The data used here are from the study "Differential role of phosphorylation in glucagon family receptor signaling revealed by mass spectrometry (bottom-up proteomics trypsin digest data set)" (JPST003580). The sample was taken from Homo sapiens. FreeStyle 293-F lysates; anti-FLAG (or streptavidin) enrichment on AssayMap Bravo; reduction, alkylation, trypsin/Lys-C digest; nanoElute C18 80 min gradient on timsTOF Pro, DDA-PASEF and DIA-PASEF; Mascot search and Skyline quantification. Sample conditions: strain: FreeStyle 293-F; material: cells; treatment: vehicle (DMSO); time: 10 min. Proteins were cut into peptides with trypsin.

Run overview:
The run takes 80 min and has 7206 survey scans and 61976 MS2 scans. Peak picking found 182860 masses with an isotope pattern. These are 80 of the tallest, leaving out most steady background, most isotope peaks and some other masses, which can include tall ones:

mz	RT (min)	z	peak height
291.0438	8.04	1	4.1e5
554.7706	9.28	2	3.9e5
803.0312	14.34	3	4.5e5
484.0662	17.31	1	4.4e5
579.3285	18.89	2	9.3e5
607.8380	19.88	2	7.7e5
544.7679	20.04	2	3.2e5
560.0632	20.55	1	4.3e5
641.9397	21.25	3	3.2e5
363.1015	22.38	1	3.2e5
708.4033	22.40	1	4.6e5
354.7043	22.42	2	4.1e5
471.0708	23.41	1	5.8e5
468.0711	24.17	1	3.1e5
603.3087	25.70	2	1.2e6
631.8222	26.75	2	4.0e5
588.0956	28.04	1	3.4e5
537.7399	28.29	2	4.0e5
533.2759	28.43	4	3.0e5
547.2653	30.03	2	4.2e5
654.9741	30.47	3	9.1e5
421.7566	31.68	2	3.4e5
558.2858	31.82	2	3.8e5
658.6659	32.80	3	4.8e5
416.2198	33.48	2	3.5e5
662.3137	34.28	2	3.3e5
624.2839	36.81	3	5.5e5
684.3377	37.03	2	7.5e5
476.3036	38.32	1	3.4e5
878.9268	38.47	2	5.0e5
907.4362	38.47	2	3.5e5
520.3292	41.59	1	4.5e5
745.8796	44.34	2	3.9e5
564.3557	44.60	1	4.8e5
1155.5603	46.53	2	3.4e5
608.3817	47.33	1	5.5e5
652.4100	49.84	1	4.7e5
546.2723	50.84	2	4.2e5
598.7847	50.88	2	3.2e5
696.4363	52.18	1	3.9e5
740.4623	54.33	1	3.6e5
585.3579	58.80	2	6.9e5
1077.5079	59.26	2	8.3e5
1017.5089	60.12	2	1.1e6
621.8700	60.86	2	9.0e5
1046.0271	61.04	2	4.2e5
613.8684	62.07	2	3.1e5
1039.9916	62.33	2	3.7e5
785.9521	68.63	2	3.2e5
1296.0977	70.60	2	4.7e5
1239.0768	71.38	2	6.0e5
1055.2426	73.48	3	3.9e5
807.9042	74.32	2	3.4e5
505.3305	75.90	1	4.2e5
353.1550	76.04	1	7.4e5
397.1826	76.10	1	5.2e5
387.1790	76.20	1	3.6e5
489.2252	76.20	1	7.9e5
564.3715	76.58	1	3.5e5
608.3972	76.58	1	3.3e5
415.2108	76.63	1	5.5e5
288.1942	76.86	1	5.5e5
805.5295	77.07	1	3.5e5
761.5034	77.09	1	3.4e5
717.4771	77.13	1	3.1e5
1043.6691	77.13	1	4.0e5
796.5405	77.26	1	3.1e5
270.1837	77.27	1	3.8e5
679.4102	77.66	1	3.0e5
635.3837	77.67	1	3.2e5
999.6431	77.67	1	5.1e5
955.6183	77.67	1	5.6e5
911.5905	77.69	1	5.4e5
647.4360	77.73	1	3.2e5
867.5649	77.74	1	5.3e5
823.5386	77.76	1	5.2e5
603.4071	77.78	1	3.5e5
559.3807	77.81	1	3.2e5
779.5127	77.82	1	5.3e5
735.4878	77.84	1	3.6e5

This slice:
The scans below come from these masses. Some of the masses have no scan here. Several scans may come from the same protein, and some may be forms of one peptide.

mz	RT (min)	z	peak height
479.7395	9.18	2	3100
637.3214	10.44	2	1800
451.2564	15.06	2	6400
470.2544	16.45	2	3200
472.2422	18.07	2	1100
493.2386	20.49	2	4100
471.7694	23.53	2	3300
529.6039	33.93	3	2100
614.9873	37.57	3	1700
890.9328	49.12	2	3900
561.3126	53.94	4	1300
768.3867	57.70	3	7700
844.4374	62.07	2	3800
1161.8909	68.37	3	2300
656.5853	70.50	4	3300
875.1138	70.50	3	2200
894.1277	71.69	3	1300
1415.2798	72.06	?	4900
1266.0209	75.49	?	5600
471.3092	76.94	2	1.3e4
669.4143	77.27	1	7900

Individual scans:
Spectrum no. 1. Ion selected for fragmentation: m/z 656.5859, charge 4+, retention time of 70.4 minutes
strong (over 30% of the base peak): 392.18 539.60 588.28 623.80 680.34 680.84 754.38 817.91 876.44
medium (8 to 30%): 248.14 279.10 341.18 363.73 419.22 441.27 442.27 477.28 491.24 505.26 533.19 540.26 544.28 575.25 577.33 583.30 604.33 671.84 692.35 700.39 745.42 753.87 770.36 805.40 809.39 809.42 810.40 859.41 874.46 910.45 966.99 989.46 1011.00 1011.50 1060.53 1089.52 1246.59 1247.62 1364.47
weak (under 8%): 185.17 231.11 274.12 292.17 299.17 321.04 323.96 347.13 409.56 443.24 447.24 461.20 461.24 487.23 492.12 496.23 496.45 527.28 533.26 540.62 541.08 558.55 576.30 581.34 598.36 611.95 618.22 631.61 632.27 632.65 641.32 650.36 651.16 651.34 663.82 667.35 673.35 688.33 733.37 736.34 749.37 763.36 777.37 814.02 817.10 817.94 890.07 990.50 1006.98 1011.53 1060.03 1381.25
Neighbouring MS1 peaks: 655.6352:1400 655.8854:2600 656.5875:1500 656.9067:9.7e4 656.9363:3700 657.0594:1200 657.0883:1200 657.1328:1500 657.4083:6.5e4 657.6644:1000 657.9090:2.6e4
Possible identities:
#1 YDLLVSNAIQFLASVC[Carbamidomethyl]ERPHYK: firm
From: Exportin-2 (CSE1L, P55060)
Ion assignments: 623.80 y10 2+, 817.91 y13 2+, 876.44 b8, 680.84 y11 2+ iso1, 680.34 y11 2+, 588.28 y9 2+, 392.18 b3, 604.33 b5, 279.10 b2, 1246.59 y10, 583.30 y14 3+, 874.46 y14 2+, 753.87 y12 2+, 700.39 y5, 809.39 y13-NH3 2+, 859.41 b8-NH3, 989.46 y7, 505.26 b4, 805.40 b7, 966.99 y16 2+, 544.28 y4, 1247.62 b11-NH3, 671.84 y11-NH3 2+, 441.27 internal DLLV, 673.35 b6-H2O, 447.24 y3, 1060.03 y18 2+, 292.17 y2-H2O, 347.13 internal SVC[Carbamidomethyl], 299.17 internal NAI

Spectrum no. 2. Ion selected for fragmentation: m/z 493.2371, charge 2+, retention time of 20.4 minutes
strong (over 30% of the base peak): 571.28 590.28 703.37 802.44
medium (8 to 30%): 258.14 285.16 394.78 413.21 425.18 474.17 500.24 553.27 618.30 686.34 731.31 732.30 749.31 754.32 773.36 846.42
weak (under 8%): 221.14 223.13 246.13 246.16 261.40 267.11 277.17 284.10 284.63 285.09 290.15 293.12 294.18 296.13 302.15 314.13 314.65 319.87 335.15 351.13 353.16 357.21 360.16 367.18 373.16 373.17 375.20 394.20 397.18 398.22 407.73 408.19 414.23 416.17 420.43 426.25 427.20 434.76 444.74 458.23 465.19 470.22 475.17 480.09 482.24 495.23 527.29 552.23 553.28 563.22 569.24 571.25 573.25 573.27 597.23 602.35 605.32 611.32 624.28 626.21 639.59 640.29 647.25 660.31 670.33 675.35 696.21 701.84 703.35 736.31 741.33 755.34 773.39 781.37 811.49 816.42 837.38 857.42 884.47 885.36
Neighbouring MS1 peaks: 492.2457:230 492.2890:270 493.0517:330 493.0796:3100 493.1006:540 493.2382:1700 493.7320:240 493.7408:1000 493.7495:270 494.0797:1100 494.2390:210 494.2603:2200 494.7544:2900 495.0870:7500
Possible identities: unassigned

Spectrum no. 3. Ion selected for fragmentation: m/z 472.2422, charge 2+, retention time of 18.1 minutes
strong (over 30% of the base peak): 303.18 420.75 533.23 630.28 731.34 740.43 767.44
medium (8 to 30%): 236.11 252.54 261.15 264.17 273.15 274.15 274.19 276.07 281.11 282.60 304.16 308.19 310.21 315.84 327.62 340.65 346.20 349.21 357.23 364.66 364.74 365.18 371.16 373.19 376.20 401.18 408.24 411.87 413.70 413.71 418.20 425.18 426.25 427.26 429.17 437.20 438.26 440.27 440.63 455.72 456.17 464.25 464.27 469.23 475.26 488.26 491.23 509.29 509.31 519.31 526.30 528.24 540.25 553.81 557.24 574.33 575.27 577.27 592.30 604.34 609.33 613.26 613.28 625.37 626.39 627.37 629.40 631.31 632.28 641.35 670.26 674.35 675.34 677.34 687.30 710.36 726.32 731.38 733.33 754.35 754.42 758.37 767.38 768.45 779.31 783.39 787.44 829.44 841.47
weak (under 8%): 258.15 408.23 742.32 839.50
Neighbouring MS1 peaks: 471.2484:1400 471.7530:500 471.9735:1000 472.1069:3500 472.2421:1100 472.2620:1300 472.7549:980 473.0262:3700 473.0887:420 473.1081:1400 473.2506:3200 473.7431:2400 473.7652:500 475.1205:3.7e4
Possible identities:
#1 VLTPDDQR: firm
From: Methionine--tRNA ligase, cytoplasmic (MARS1, P56192)
Ion assignments: 630.28 y5, 731.34 y6, 303.18 y2, 533.23 y4, 456.17 internal PDDQ, 418.20 y3, 526.30 b5, 413.71 y7-H2O 2+, 401.18 y3-NH3, 613.26 y5-NH3

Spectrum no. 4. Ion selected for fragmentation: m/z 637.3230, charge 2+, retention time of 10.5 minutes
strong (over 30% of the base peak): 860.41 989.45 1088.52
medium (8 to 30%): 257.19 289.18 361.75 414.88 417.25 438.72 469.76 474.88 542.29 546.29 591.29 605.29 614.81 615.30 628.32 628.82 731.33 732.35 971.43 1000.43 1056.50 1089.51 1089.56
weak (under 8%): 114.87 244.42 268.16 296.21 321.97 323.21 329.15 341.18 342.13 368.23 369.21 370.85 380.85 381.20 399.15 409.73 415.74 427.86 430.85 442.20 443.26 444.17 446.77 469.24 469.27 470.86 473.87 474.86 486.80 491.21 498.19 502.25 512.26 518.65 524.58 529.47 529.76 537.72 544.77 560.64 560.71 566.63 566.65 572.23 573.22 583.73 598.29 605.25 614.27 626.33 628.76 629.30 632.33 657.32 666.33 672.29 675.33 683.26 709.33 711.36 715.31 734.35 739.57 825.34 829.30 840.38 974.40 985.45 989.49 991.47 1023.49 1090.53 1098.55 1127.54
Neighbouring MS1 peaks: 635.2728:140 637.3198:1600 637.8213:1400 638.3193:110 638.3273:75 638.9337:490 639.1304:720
Possible identities:
#1 [Carbamidomethyl]-KVEGAGEEQAAK: good
From: Neurofilament light polypeptide (NEFL, P07196)
Ion assignments: 989.45 y10, 1088.52 y11, 860.41 y9, 732.35 y7, 628.82 precursor-NH3 2+, 542.29 b5, 257.19 a2, 971.43 y10-H2O, 546.29 y5, 628.32 precursor-H2O 2+, 417.25 y4, 1056.50 b10, 289.18 y3, 675.33 y6, 657.32 y6-H2O, 329.15 internal EQA, 840.38 b8-NH3, 985.45 b9, 268.16 b2-NH3, 544.77 y11 2+, 715.31 y7-NH3, 1127.54 b11

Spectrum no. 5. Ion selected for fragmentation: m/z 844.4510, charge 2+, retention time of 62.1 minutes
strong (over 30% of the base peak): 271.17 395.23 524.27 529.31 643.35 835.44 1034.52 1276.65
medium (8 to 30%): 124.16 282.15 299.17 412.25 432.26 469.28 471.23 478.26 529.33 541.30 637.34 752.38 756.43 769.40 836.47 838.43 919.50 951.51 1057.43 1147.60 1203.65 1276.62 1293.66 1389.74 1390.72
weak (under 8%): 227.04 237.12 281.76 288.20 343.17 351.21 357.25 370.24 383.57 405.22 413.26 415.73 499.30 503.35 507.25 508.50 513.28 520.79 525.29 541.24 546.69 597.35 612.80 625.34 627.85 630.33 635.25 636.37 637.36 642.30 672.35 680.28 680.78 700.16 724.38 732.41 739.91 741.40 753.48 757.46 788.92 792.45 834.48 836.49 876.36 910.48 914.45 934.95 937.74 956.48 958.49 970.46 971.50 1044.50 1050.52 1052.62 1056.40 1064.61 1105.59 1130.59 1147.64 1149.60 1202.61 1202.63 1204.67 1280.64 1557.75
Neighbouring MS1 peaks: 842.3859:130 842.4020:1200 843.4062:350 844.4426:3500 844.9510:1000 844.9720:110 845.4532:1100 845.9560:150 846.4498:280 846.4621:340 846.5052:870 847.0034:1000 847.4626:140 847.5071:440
Possible identities: none found

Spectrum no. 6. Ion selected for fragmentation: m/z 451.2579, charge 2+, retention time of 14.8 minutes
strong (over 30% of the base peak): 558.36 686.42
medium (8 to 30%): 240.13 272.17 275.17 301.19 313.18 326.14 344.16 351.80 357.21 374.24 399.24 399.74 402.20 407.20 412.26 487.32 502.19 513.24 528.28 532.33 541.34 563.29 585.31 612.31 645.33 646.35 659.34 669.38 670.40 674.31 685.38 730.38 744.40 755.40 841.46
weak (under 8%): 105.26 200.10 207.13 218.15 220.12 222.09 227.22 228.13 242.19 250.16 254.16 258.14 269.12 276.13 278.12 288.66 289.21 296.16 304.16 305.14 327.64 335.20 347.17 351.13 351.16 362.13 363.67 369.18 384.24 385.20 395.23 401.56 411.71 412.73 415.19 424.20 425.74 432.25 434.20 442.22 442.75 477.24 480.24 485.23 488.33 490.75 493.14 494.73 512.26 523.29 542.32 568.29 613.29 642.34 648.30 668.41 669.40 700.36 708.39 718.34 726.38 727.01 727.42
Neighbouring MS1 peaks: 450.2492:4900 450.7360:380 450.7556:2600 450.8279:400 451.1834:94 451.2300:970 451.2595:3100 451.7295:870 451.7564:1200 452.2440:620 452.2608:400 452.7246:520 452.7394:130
Possible identities:
#1 SQQALVQK: firm
From: ATP synthase peripheral stalk subunit b, mitochondrial (ATP5PB, P24539)
Ion assignments: 686.42 y6, 558.36 y5, 669.38 y6-NH3, 487.32 y4, 275.17 y2, 374.24 y3, 528.28 b5, 326.14 b3-H2O, 344.16 b3, 412.26 internal QALV, 313.18 internal QAL, 357.21 y3-NH3, 541.34 y5-NH3, 755.40 b7, 415.19 b4, 335.20 y6-NH3 2+, 442.75 precursor-NH3 2+, 258.14 y2-NH3

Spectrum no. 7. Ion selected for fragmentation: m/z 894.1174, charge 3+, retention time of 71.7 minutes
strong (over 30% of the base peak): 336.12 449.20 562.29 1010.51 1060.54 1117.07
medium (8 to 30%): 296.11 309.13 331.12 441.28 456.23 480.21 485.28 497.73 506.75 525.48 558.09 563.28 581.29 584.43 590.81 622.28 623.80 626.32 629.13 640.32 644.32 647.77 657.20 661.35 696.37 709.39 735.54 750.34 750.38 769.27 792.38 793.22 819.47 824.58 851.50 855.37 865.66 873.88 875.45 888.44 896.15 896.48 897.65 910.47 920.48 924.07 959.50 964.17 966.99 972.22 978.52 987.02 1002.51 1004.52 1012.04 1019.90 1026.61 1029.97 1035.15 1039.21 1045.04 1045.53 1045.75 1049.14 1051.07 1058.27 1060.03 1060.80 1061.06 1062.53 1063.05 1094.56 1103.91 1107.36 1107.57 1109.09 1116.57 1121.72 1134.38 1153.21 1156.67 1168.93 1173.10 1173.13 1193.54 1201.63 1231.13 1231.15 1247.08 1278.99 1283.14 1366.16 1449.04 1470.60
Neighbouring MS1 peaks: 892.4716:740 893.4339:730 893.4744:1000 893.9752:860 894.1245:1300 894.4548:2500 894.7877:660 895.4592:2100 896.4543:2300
Possible identities:
#1 [Carbamidomethyl]-YDLLVSNAIQFLASVC[Carbamidomethyl]ERPHYK: tentative
From: Exportin-2 (CSE1L, P55060), if the peptide is right
Ion assignments: 449.20 b3, 562.29 b4, 336.12 b2, 1010.51 y17 2+, 1060.54 b18-NH3 2+, 1117.07 y19 2+ iso1, 1173.13 y20 2+, 1060.03 y18 2+, 888.44 precursor-NH3 3+, 661.35 b5, 1116.57 y19 2+, 623.80 y10 2+, 966.99 y16 2+, 1107.57 y19-H2O 2+

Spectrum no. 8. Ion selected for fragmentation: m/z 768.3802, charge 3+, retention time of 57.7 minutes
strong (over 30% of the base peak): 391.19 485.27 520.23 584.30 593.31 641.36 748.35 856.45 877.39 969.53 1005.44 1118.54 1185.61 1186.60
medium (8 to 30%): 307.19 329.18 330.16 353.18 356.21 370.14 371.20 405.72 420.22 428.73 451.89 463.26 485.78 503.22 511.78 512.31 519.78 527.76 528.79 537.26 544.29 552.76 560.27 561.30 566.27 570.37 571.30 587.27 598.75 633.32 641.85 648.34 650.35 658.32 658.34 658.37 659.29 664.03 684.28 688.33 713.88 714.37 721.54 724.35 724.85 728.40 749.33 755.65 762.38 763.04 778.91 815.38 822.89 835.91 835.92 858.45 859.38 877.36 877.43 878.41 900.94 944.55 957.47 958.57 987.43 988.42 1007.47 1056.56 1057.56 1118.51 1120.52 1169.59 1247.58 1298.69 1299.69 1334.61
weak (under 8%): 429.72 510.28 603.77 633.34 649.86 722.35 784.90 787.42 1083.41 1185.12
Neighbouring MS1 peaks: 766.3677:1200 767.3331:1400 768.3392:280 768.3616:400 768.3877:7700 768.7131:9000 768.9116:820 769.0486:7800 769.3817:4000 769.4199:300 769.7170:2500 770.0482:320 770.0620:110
Possible identities:
#1 IRELESQISELQEDLESER: firm
From: Myosin-9 (MYH9, P35579)
Ion assignments: 748.35 y6, 877.39 y7, 1005.44 y8, 520.23 y4, 856.45 b7, 641.36 b5, 969.53 b8, 584.30 b10-H2O 2+, 391.19 y3, 1186.60 b10 iso1, 1185.61 b10, 485.27 b8 2+, 1118.54 y9, 593.31 b10 2+, 633.32 y5, 1299.69 b11 iso1, 528.79 b9 2+, 1334.61 y11, 503.22 y8 2+, 1298.69 b11, 987.43 y8-H2O, 512.31 b4, 519.78 b9-H2O 2+, 1247.58 y10, 420.22 b7-NH3 2+, 1056.56 b9, 728.40 b6, 428.73 b7 2+, 724.85 y12 2+ iso1, 835.92 b14 2+, 329.18 internal SQI, 762.38 precursor-H2O 3+, 859.38 y7-H2O, 724.35 y12 2+, 659.29 y11-NH3 2+, 988.42 y8-NH3, 713.88 b12 2+, 822.89 y14-H2O 2+, 649.86 b11 2+

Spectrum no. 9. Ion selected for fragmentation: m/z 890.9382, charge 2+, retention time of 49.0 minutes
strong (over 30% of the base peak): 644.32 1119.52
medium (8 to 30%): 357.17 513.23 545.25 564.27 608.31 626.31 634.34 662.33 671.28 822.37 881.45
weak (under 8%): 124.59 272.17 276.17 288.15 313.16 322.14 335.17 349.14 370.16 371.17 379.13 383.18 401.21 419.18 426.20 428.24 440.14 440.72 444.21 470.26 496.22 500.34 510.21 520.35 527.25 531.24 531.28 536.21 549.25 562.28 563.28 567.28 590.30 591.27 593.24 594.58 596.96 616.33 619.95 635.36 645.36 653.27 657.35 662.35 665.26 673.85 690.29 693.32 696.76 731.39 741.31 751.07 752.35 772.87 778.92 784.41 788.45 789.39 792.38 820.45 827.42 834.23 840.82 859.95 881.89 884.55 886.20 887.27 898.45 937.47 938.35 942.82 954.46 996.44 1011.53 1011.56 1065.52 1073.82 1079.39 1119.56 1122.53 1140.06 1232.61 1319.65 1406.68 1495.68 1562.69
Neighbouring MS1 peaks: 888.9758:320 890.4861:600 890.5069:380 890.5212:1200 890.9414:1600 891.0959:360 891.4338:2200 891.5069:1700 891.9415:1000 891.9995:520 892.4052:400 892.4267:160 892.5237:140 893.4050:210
Possible identities:
#1 TVSSSSLPSLEEYEPR: good
From: Probable helicase with zinc finger domain (HELZ, P42694)
Ion assignments: 1119.52 y9, 644.32 b7-H2O, 822.37 y6, 634.34 a7, 608.31 y10-NH3 2+, 662.33 b7, 564.27 y4, 357.17 b4-H2O, 444.21 b5-H2O, 1232.61 y10, 1406.68 y12, 401.21 y3, 1319.65 y11, 531.24 b6-H2O, 288.15 b3, 272.17 y2, 549.25 b6, 693.32 y5, 349.14 internal SSSS

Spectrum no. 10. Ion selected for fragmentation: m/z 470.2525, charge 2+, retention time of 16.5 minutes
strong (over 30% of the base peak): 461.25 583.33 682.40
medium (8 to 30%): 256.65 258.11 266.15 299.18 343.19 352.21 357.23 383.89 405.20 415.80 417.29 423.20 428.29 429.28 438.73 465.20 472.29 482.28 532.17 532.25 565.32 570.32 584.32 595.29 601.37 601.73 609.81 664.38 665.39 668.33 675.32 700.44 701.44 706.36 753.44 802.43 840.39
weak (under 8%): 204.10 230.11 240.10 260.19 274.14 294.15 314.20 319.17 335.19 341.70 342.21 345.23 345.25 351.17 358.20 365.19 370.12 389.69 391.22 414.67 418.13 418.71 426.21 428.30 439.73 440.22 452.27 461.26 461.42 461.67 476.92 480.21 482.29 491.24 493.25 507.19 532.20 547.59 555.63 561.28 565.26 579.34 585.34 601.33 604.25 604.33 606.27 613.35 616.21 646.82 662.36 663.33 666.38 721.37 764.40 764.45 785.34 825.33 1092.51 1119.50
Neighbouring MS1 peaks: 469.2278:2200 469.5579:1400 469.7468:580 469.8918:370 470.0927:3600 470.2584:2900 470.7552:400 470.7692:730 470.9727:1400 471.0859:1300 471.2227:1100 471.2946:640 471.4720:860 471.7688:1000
Possible identities:
#1 [Carbamidomethyl]-EAVTHIGR: fair
#2 E[Carbamidomethyl]AVTHIGR: speculative
The peaks do not settle the modification site.
From: Eukaryotic translation initiation factor 4E (EIF4E, P06730)
Ion assignments, taking the likeliest candidate: 583.33 y5, 682.40 y6, 461.25 precursor-H2O 2+, 482.28 y4, 595.29 b5, 753.44 y7, 258.11 b2, 664.38 y6-H2O, 565.32 y5-H2O, 341.70 y6 2+, 440.22 b4-H2O, 240.10 b2-H2O, 345.23 y3

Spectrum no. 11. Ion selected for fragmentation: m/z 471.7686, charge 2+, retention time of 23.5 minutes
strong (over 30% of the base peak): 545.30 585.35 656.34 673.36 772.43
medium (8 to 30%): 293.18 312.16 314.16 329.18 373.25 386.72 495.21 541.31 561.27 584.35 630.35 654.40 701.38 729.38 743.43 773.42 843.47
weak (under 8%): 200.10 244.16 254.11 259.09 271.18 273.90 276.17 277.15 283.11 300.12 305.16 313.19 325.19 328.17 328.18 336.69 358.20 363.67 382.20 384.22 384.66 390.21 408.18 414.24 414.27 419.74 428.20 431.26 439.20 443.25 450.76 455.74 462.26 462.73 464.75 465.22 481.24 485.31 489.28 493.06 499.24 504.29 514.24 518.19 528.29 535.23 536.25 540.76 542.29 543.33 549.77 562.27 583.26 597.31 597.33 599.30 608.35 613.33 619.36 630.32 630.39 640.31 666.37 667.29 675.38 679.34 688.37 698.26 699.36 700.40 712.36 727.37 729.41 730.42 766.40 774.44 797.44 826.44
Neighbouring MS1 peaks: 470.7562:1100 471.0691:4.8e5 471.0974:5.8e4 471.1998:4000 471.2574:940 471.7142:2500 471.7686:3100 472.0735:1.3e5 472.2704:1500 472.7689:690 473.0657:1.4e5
Possible identities:
#1 [Carbamidomethyl]-AAIAQLNGK: speculative
#2 VAVQGDVVR: speculative
More than one sequence is compatible with the scan.
From: RNA-binding protein 14 (RBM14, Q96PK6), if the peptide is right
Ion assignments, taking the likeliest candidate: 630.35 y6, 743.43 y7, 200.10 b2, 313.19 b3, 542.29 y5-NH3, 384.22 b4, 431.26 y4, 797.44 y8-NH3

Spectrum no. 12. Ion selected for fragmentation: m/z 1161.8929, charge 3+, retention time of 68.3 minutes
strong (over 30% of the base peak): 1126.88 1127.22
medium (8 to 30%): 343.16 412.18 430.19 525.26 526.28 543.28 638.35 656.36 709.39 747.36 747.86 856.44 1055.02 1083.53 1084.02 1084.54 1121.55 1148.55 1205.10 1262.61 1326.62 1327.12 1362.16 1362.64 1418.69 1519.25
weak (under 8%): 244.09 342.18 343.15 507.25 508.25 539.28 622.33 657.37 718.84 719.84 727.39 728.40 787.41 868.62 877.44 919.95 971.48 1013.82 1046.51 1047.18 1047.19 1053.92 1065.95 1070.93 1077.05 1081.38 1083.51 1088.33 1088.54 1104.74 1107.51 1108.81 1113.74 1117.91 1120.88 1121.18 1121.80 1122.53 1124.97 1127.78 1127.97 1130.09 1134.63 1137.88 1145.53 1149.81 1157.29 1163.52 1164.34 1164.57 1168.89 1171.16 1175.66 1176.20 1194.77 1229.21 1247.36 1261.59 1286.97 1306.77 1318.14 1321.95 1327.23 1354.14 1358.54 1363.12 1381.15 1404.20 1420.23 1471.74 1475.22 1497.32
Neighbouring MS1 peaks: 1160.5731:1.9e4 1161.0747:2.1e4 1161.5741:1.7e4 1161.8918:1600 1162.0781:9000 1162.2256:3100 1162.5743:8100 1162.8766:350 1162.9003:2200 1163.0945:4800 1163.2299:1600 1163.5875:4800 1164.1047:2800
Possible identities:
#1 ENVSILAEDLEGSLASSVAGPNSESM[Carbamidomethyl]IFETTTK: speculative
#2 ENVSILAEDLEGSLASSVAGPNSESMIFE[Carbamidomethyl]TTTK: speculative
#3 ENVSILAEDLEGSLASSVAGPNSE[Carbamidomethyl]SMIFETTTK: speculative
The peaks do not settle the modification site.
From: Nuclear pore complex protein Nup133 (NUP133, Q8WUM0), if the peptide is right
Ion assignments, taking the likeliest candidate: 525.26 b5-H2O, 1084.54 b10, 543.28 b5, 638.35 b6-H2O, 656.36 b6, 430.19 b4, 412.18 b4-H2O, 1519.25 y29-NH3 2+, 856.44 b8, 343.16 b3, 1055.02 y20-H2O 2+, 709.39 b7-H2O, 244.09 b2, 971.48 b9, 727.39 b7, 1107.51 y21 2+

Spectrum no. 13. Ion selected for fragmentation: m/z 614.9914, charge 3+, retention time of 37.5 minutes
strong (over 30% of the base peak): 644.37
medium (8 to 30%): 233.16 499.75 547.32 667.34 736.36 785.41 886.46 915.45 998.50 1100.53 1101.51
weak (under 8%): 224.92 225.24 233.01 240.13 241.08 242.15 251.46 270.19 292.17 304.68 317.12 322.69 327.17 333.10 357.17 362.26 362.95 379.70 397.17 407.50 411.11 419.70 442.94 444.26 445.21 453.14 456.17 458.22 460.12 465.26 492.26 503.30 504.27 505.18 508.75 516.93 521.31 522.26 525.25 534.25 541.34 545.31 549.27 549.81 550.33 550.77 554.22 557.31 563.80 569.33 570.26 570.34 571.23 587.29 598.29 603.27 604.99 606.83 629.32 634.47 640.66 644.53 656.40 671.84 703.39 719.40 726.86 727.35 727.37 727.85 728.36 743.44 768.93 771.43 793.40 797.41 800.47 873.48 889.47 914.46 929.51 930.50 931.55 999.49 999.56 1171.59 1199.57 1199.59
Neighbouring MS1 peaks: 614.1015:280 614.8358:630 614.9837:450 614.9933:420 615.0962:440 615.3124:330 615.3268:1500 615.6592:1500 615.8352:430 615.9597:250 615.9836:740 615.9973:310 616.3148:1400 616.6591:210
Possible identities:
#1 [Carbamidomethyl]-IRLESEEEGVPSTAIR: speculative
#2 IRLESE[Carbamidomethyl]EEGVPSTAIR: speculative
#3 IRLE[Carbamidomethyl]SEEEGVPSTAIR: speculative
The peaks do not settle the modification site.
From: Cyclin-dependent kinase 1 (CDK1, P06493), if the peptide is right
Ion assignments, taking the likeliest candidate: 644.37 y6, 1100.53 b9, 547.32 y5, 785.41 b6, 886.46 a7, 322.69 y6 2+, 800.47 y8, 1199.59 b10, 914.46 b7, 743.44 y7, 929.51 y9, 465.26 y9 2+, 1171.59 a10, 522.26 b8 2+, 550.77 b9 2+

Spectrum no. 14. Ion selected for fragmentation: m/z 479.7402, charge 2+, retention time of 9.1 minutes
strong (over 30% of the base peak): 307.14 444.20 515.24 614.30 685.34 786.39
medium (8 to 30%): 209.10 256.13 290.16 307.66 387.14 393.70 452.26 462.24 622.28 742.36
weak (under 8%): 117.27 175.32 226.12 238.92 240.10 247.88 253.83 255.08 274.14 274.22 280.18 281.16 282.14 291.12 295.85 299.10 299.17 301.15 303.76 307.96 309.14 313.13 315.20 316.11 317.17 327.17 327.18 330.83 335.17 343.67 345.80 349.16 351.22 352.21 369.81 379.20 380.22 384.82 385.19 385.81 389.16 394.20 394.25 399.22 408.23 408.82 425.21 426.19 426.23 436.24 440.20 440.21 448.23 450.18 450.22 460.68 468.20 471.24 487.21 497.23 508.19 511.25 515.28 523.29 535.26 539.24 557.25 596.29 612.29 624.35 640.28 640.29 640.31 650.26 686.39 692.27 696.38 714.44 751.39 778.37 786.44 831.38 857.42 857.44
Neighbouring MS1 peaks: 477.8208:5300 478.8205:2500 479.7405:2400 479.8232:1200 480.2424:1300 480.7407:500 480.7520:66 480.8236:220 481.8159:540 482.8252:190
Possible identities:
#1 TATAVAHC[Carbamidomethyl]K: firm
From: Small ribosomal subunit protein uS9 (RPS16, P62249)
Ion assignments: 515.24 y4, 786.39 y7, 614.30 y5, 685.34 y6, 444.20 y3, 307.14 y2, 393.70 y7 2+, 209.10 internal AH, 256.13 b3-H2O, 307.66 y5 2+, 426.19 y3-H2O, 385.19 y7-NH3 2+, 857.42 y8, 327.17 b4-H2O, 379.20 internal AVAH, 471.24 precursor-NH3 2+, 515.28 b6, 426.23 b5-H2O, 497.23 y4-H2O, 274.14 b3

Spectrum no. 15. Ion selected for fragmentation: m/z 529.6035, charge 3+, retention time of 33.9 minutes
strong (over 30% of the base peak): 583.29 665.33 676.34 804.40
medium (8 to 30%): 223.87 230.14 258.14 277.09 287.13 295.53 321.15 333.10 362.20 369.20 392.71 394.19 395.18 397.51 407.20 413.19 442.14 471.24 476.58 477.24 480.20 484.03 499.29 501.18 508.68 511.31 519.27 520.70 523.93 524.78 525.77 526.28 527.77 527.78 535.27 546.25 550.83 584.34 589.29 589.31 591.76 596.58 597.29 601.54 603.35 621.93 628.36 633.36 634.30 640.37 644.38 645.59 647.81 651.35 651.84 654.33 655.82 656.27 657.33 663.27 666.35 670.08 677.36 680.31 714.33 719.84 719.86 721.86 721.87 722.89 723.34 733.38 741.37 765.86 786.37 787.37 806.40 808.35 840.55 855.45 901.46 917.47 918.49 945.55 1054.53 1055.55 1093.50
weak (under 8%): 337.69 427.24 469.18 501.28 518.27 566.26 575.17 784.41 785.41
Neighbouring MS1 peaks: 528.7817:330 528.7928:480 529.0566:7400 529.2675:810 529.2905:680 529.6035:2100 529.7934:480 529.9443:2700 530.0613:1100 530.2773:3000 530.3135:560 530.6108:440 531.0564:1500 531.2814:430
Possible identities:
#1 [Carbamidomethyl]-SIFQHIQSAQSQR: fair
From: Thyroid hormone receptor-associated protein 3 (THRAP3, Q9Y2W1), if the peptide is right
Ion assignments: 665.33 y11 2+, 804.40 y7, 676.34 y6, 583.29 y10-NH3 2+, 917.47 y8, 1054.53 y9, 519.27 y9-NH3 2+, 527.78 y9 2+, 721.87 y12 2+, 589.31 y5, 394.19 y7-NH3 2+, 287.13 internal QSA, 523.93 precursor-NH3 3+, 634.30 b11-NH3 2+, 787.37 y7-NH3, 258.14 b2, 786.37 y7-H2O, 535.27 b9 2+, 518.27 y4

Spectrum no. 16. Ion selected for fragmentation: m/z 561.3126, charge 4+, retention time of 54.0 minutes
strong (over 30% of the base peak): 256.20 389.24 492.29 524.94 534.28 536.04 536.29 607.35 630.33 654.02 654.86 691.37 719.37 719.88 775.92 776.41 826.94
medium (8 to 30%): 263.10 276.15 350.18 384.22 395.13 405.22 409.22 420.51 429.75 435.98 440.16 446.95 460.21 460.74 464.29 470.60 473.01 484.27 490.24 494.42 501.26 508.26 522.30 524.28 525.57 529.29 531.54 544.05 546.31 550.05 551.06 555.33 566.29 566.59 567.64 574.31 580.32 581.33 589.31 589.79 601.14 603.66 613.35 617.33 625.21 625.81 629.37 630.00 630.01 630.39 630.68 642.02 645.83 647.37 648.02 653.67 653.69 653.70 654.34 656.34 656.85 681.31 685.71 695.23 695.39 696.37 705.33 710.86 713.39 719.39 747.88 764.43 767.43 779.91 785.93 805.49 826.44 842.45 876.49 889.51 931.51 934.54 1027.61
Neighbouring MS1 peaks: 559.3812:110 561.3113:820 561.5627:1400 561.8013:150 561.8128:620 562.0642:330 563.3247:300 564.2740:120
Possible identities:
#1 [Carbamidomethyl]-LLAHVTLELQHYHQLLEK: tentative
#2 LLAH[Carbamidomethyl]VTLELQHYHQLLEK: speculative
The peaks do not settle the modification site.
From: Methionine--tRNA ligase, cytoplasmic (MARS1, P56192), if the peptide is right
Ion assignments, taking the likeliest candidate: 256.20 a2, 691.37 y17 3+, 492.29 b4, 630.33 y15 3+ iso1, 826.94 y13 2+ iso1, 389.24 y3, 719.88 y11 2+ iso1, 775.92 y12 2+, 534.28 y8 2+, 654.86 y10 2+, 719.37 y11 2+, 630.00 y15 3+, 767.43 y6, 826.44 y13 2+, 934.54 b8, 409.22 internal AHVT, 805.49 b7, 630.39 y5, 589.31 y9-H2O 2+, 710.86 y11-NH3 2+, 484.27 internal LELQ, 613.35 y5-NH3, 653.69 y16 3+, 384.22 y6 2+

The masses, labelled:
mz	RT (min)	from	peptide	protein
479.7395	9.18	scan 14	TATAVAHC[Carbamidomethyl]K	RPS16
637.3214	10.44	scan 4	[Carbamidomethyl]-KVEGAGEEQAAK	NEFL
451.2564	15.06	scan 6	SQQALVQK	ATP5PB
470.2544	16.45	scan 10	[Carbamidomethyl]-EAVTHIGR (site uncertain)	EIF4E
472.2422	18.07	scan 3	VLTPDDQR	MARS1
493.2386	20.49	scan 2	unknown	-
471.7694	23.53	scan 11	[Carbamidomethyl]-AAIAQLNGK (only a guess)	RBM14, if the peptide is right
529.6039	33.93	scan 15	[Carbamidomethyl]-SIFQHIQSAQSQR (uncertain)	THRAP3, if the peptide is right
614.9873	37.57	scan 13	[Carbamidomethyl]-IRLESEEEGVPSTAIR (only a guess)	CDK1, if the peptide is right
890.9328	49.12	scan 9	TVSSSSLPSLEEYEPR	HELZ
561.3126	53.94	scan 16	[Carbamidomethyl]-LLAHVTLELQHYHQLLEK (uncertain)	MARS1, if the peptide is right
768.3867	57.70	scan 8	IRELESQISELQEDLESER	MYH9
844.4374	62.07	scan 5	unknown	-
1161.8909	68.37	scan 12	ENVSILAEDLEGSLASSVAGPNSESM[Carbamidomethyl]IFETTTK (only a guess)	NUP133, if the peptide is right
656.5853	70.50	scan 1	YDLLVSNAIQFLASVC[Carbamidomethyl]ERPHYK	CSE1L
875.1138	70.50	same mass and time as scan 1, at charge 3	YDLLVSNAIQFLASVC[Carbamidomethyl]ERPHYK	CSE1L
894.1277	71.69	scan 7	[Carbamidomethyl]-YDLLVSNAIQFLASVC[Carbamidomethyl]ERPHYK (only a guess)	CSE1L, if the peptide is right
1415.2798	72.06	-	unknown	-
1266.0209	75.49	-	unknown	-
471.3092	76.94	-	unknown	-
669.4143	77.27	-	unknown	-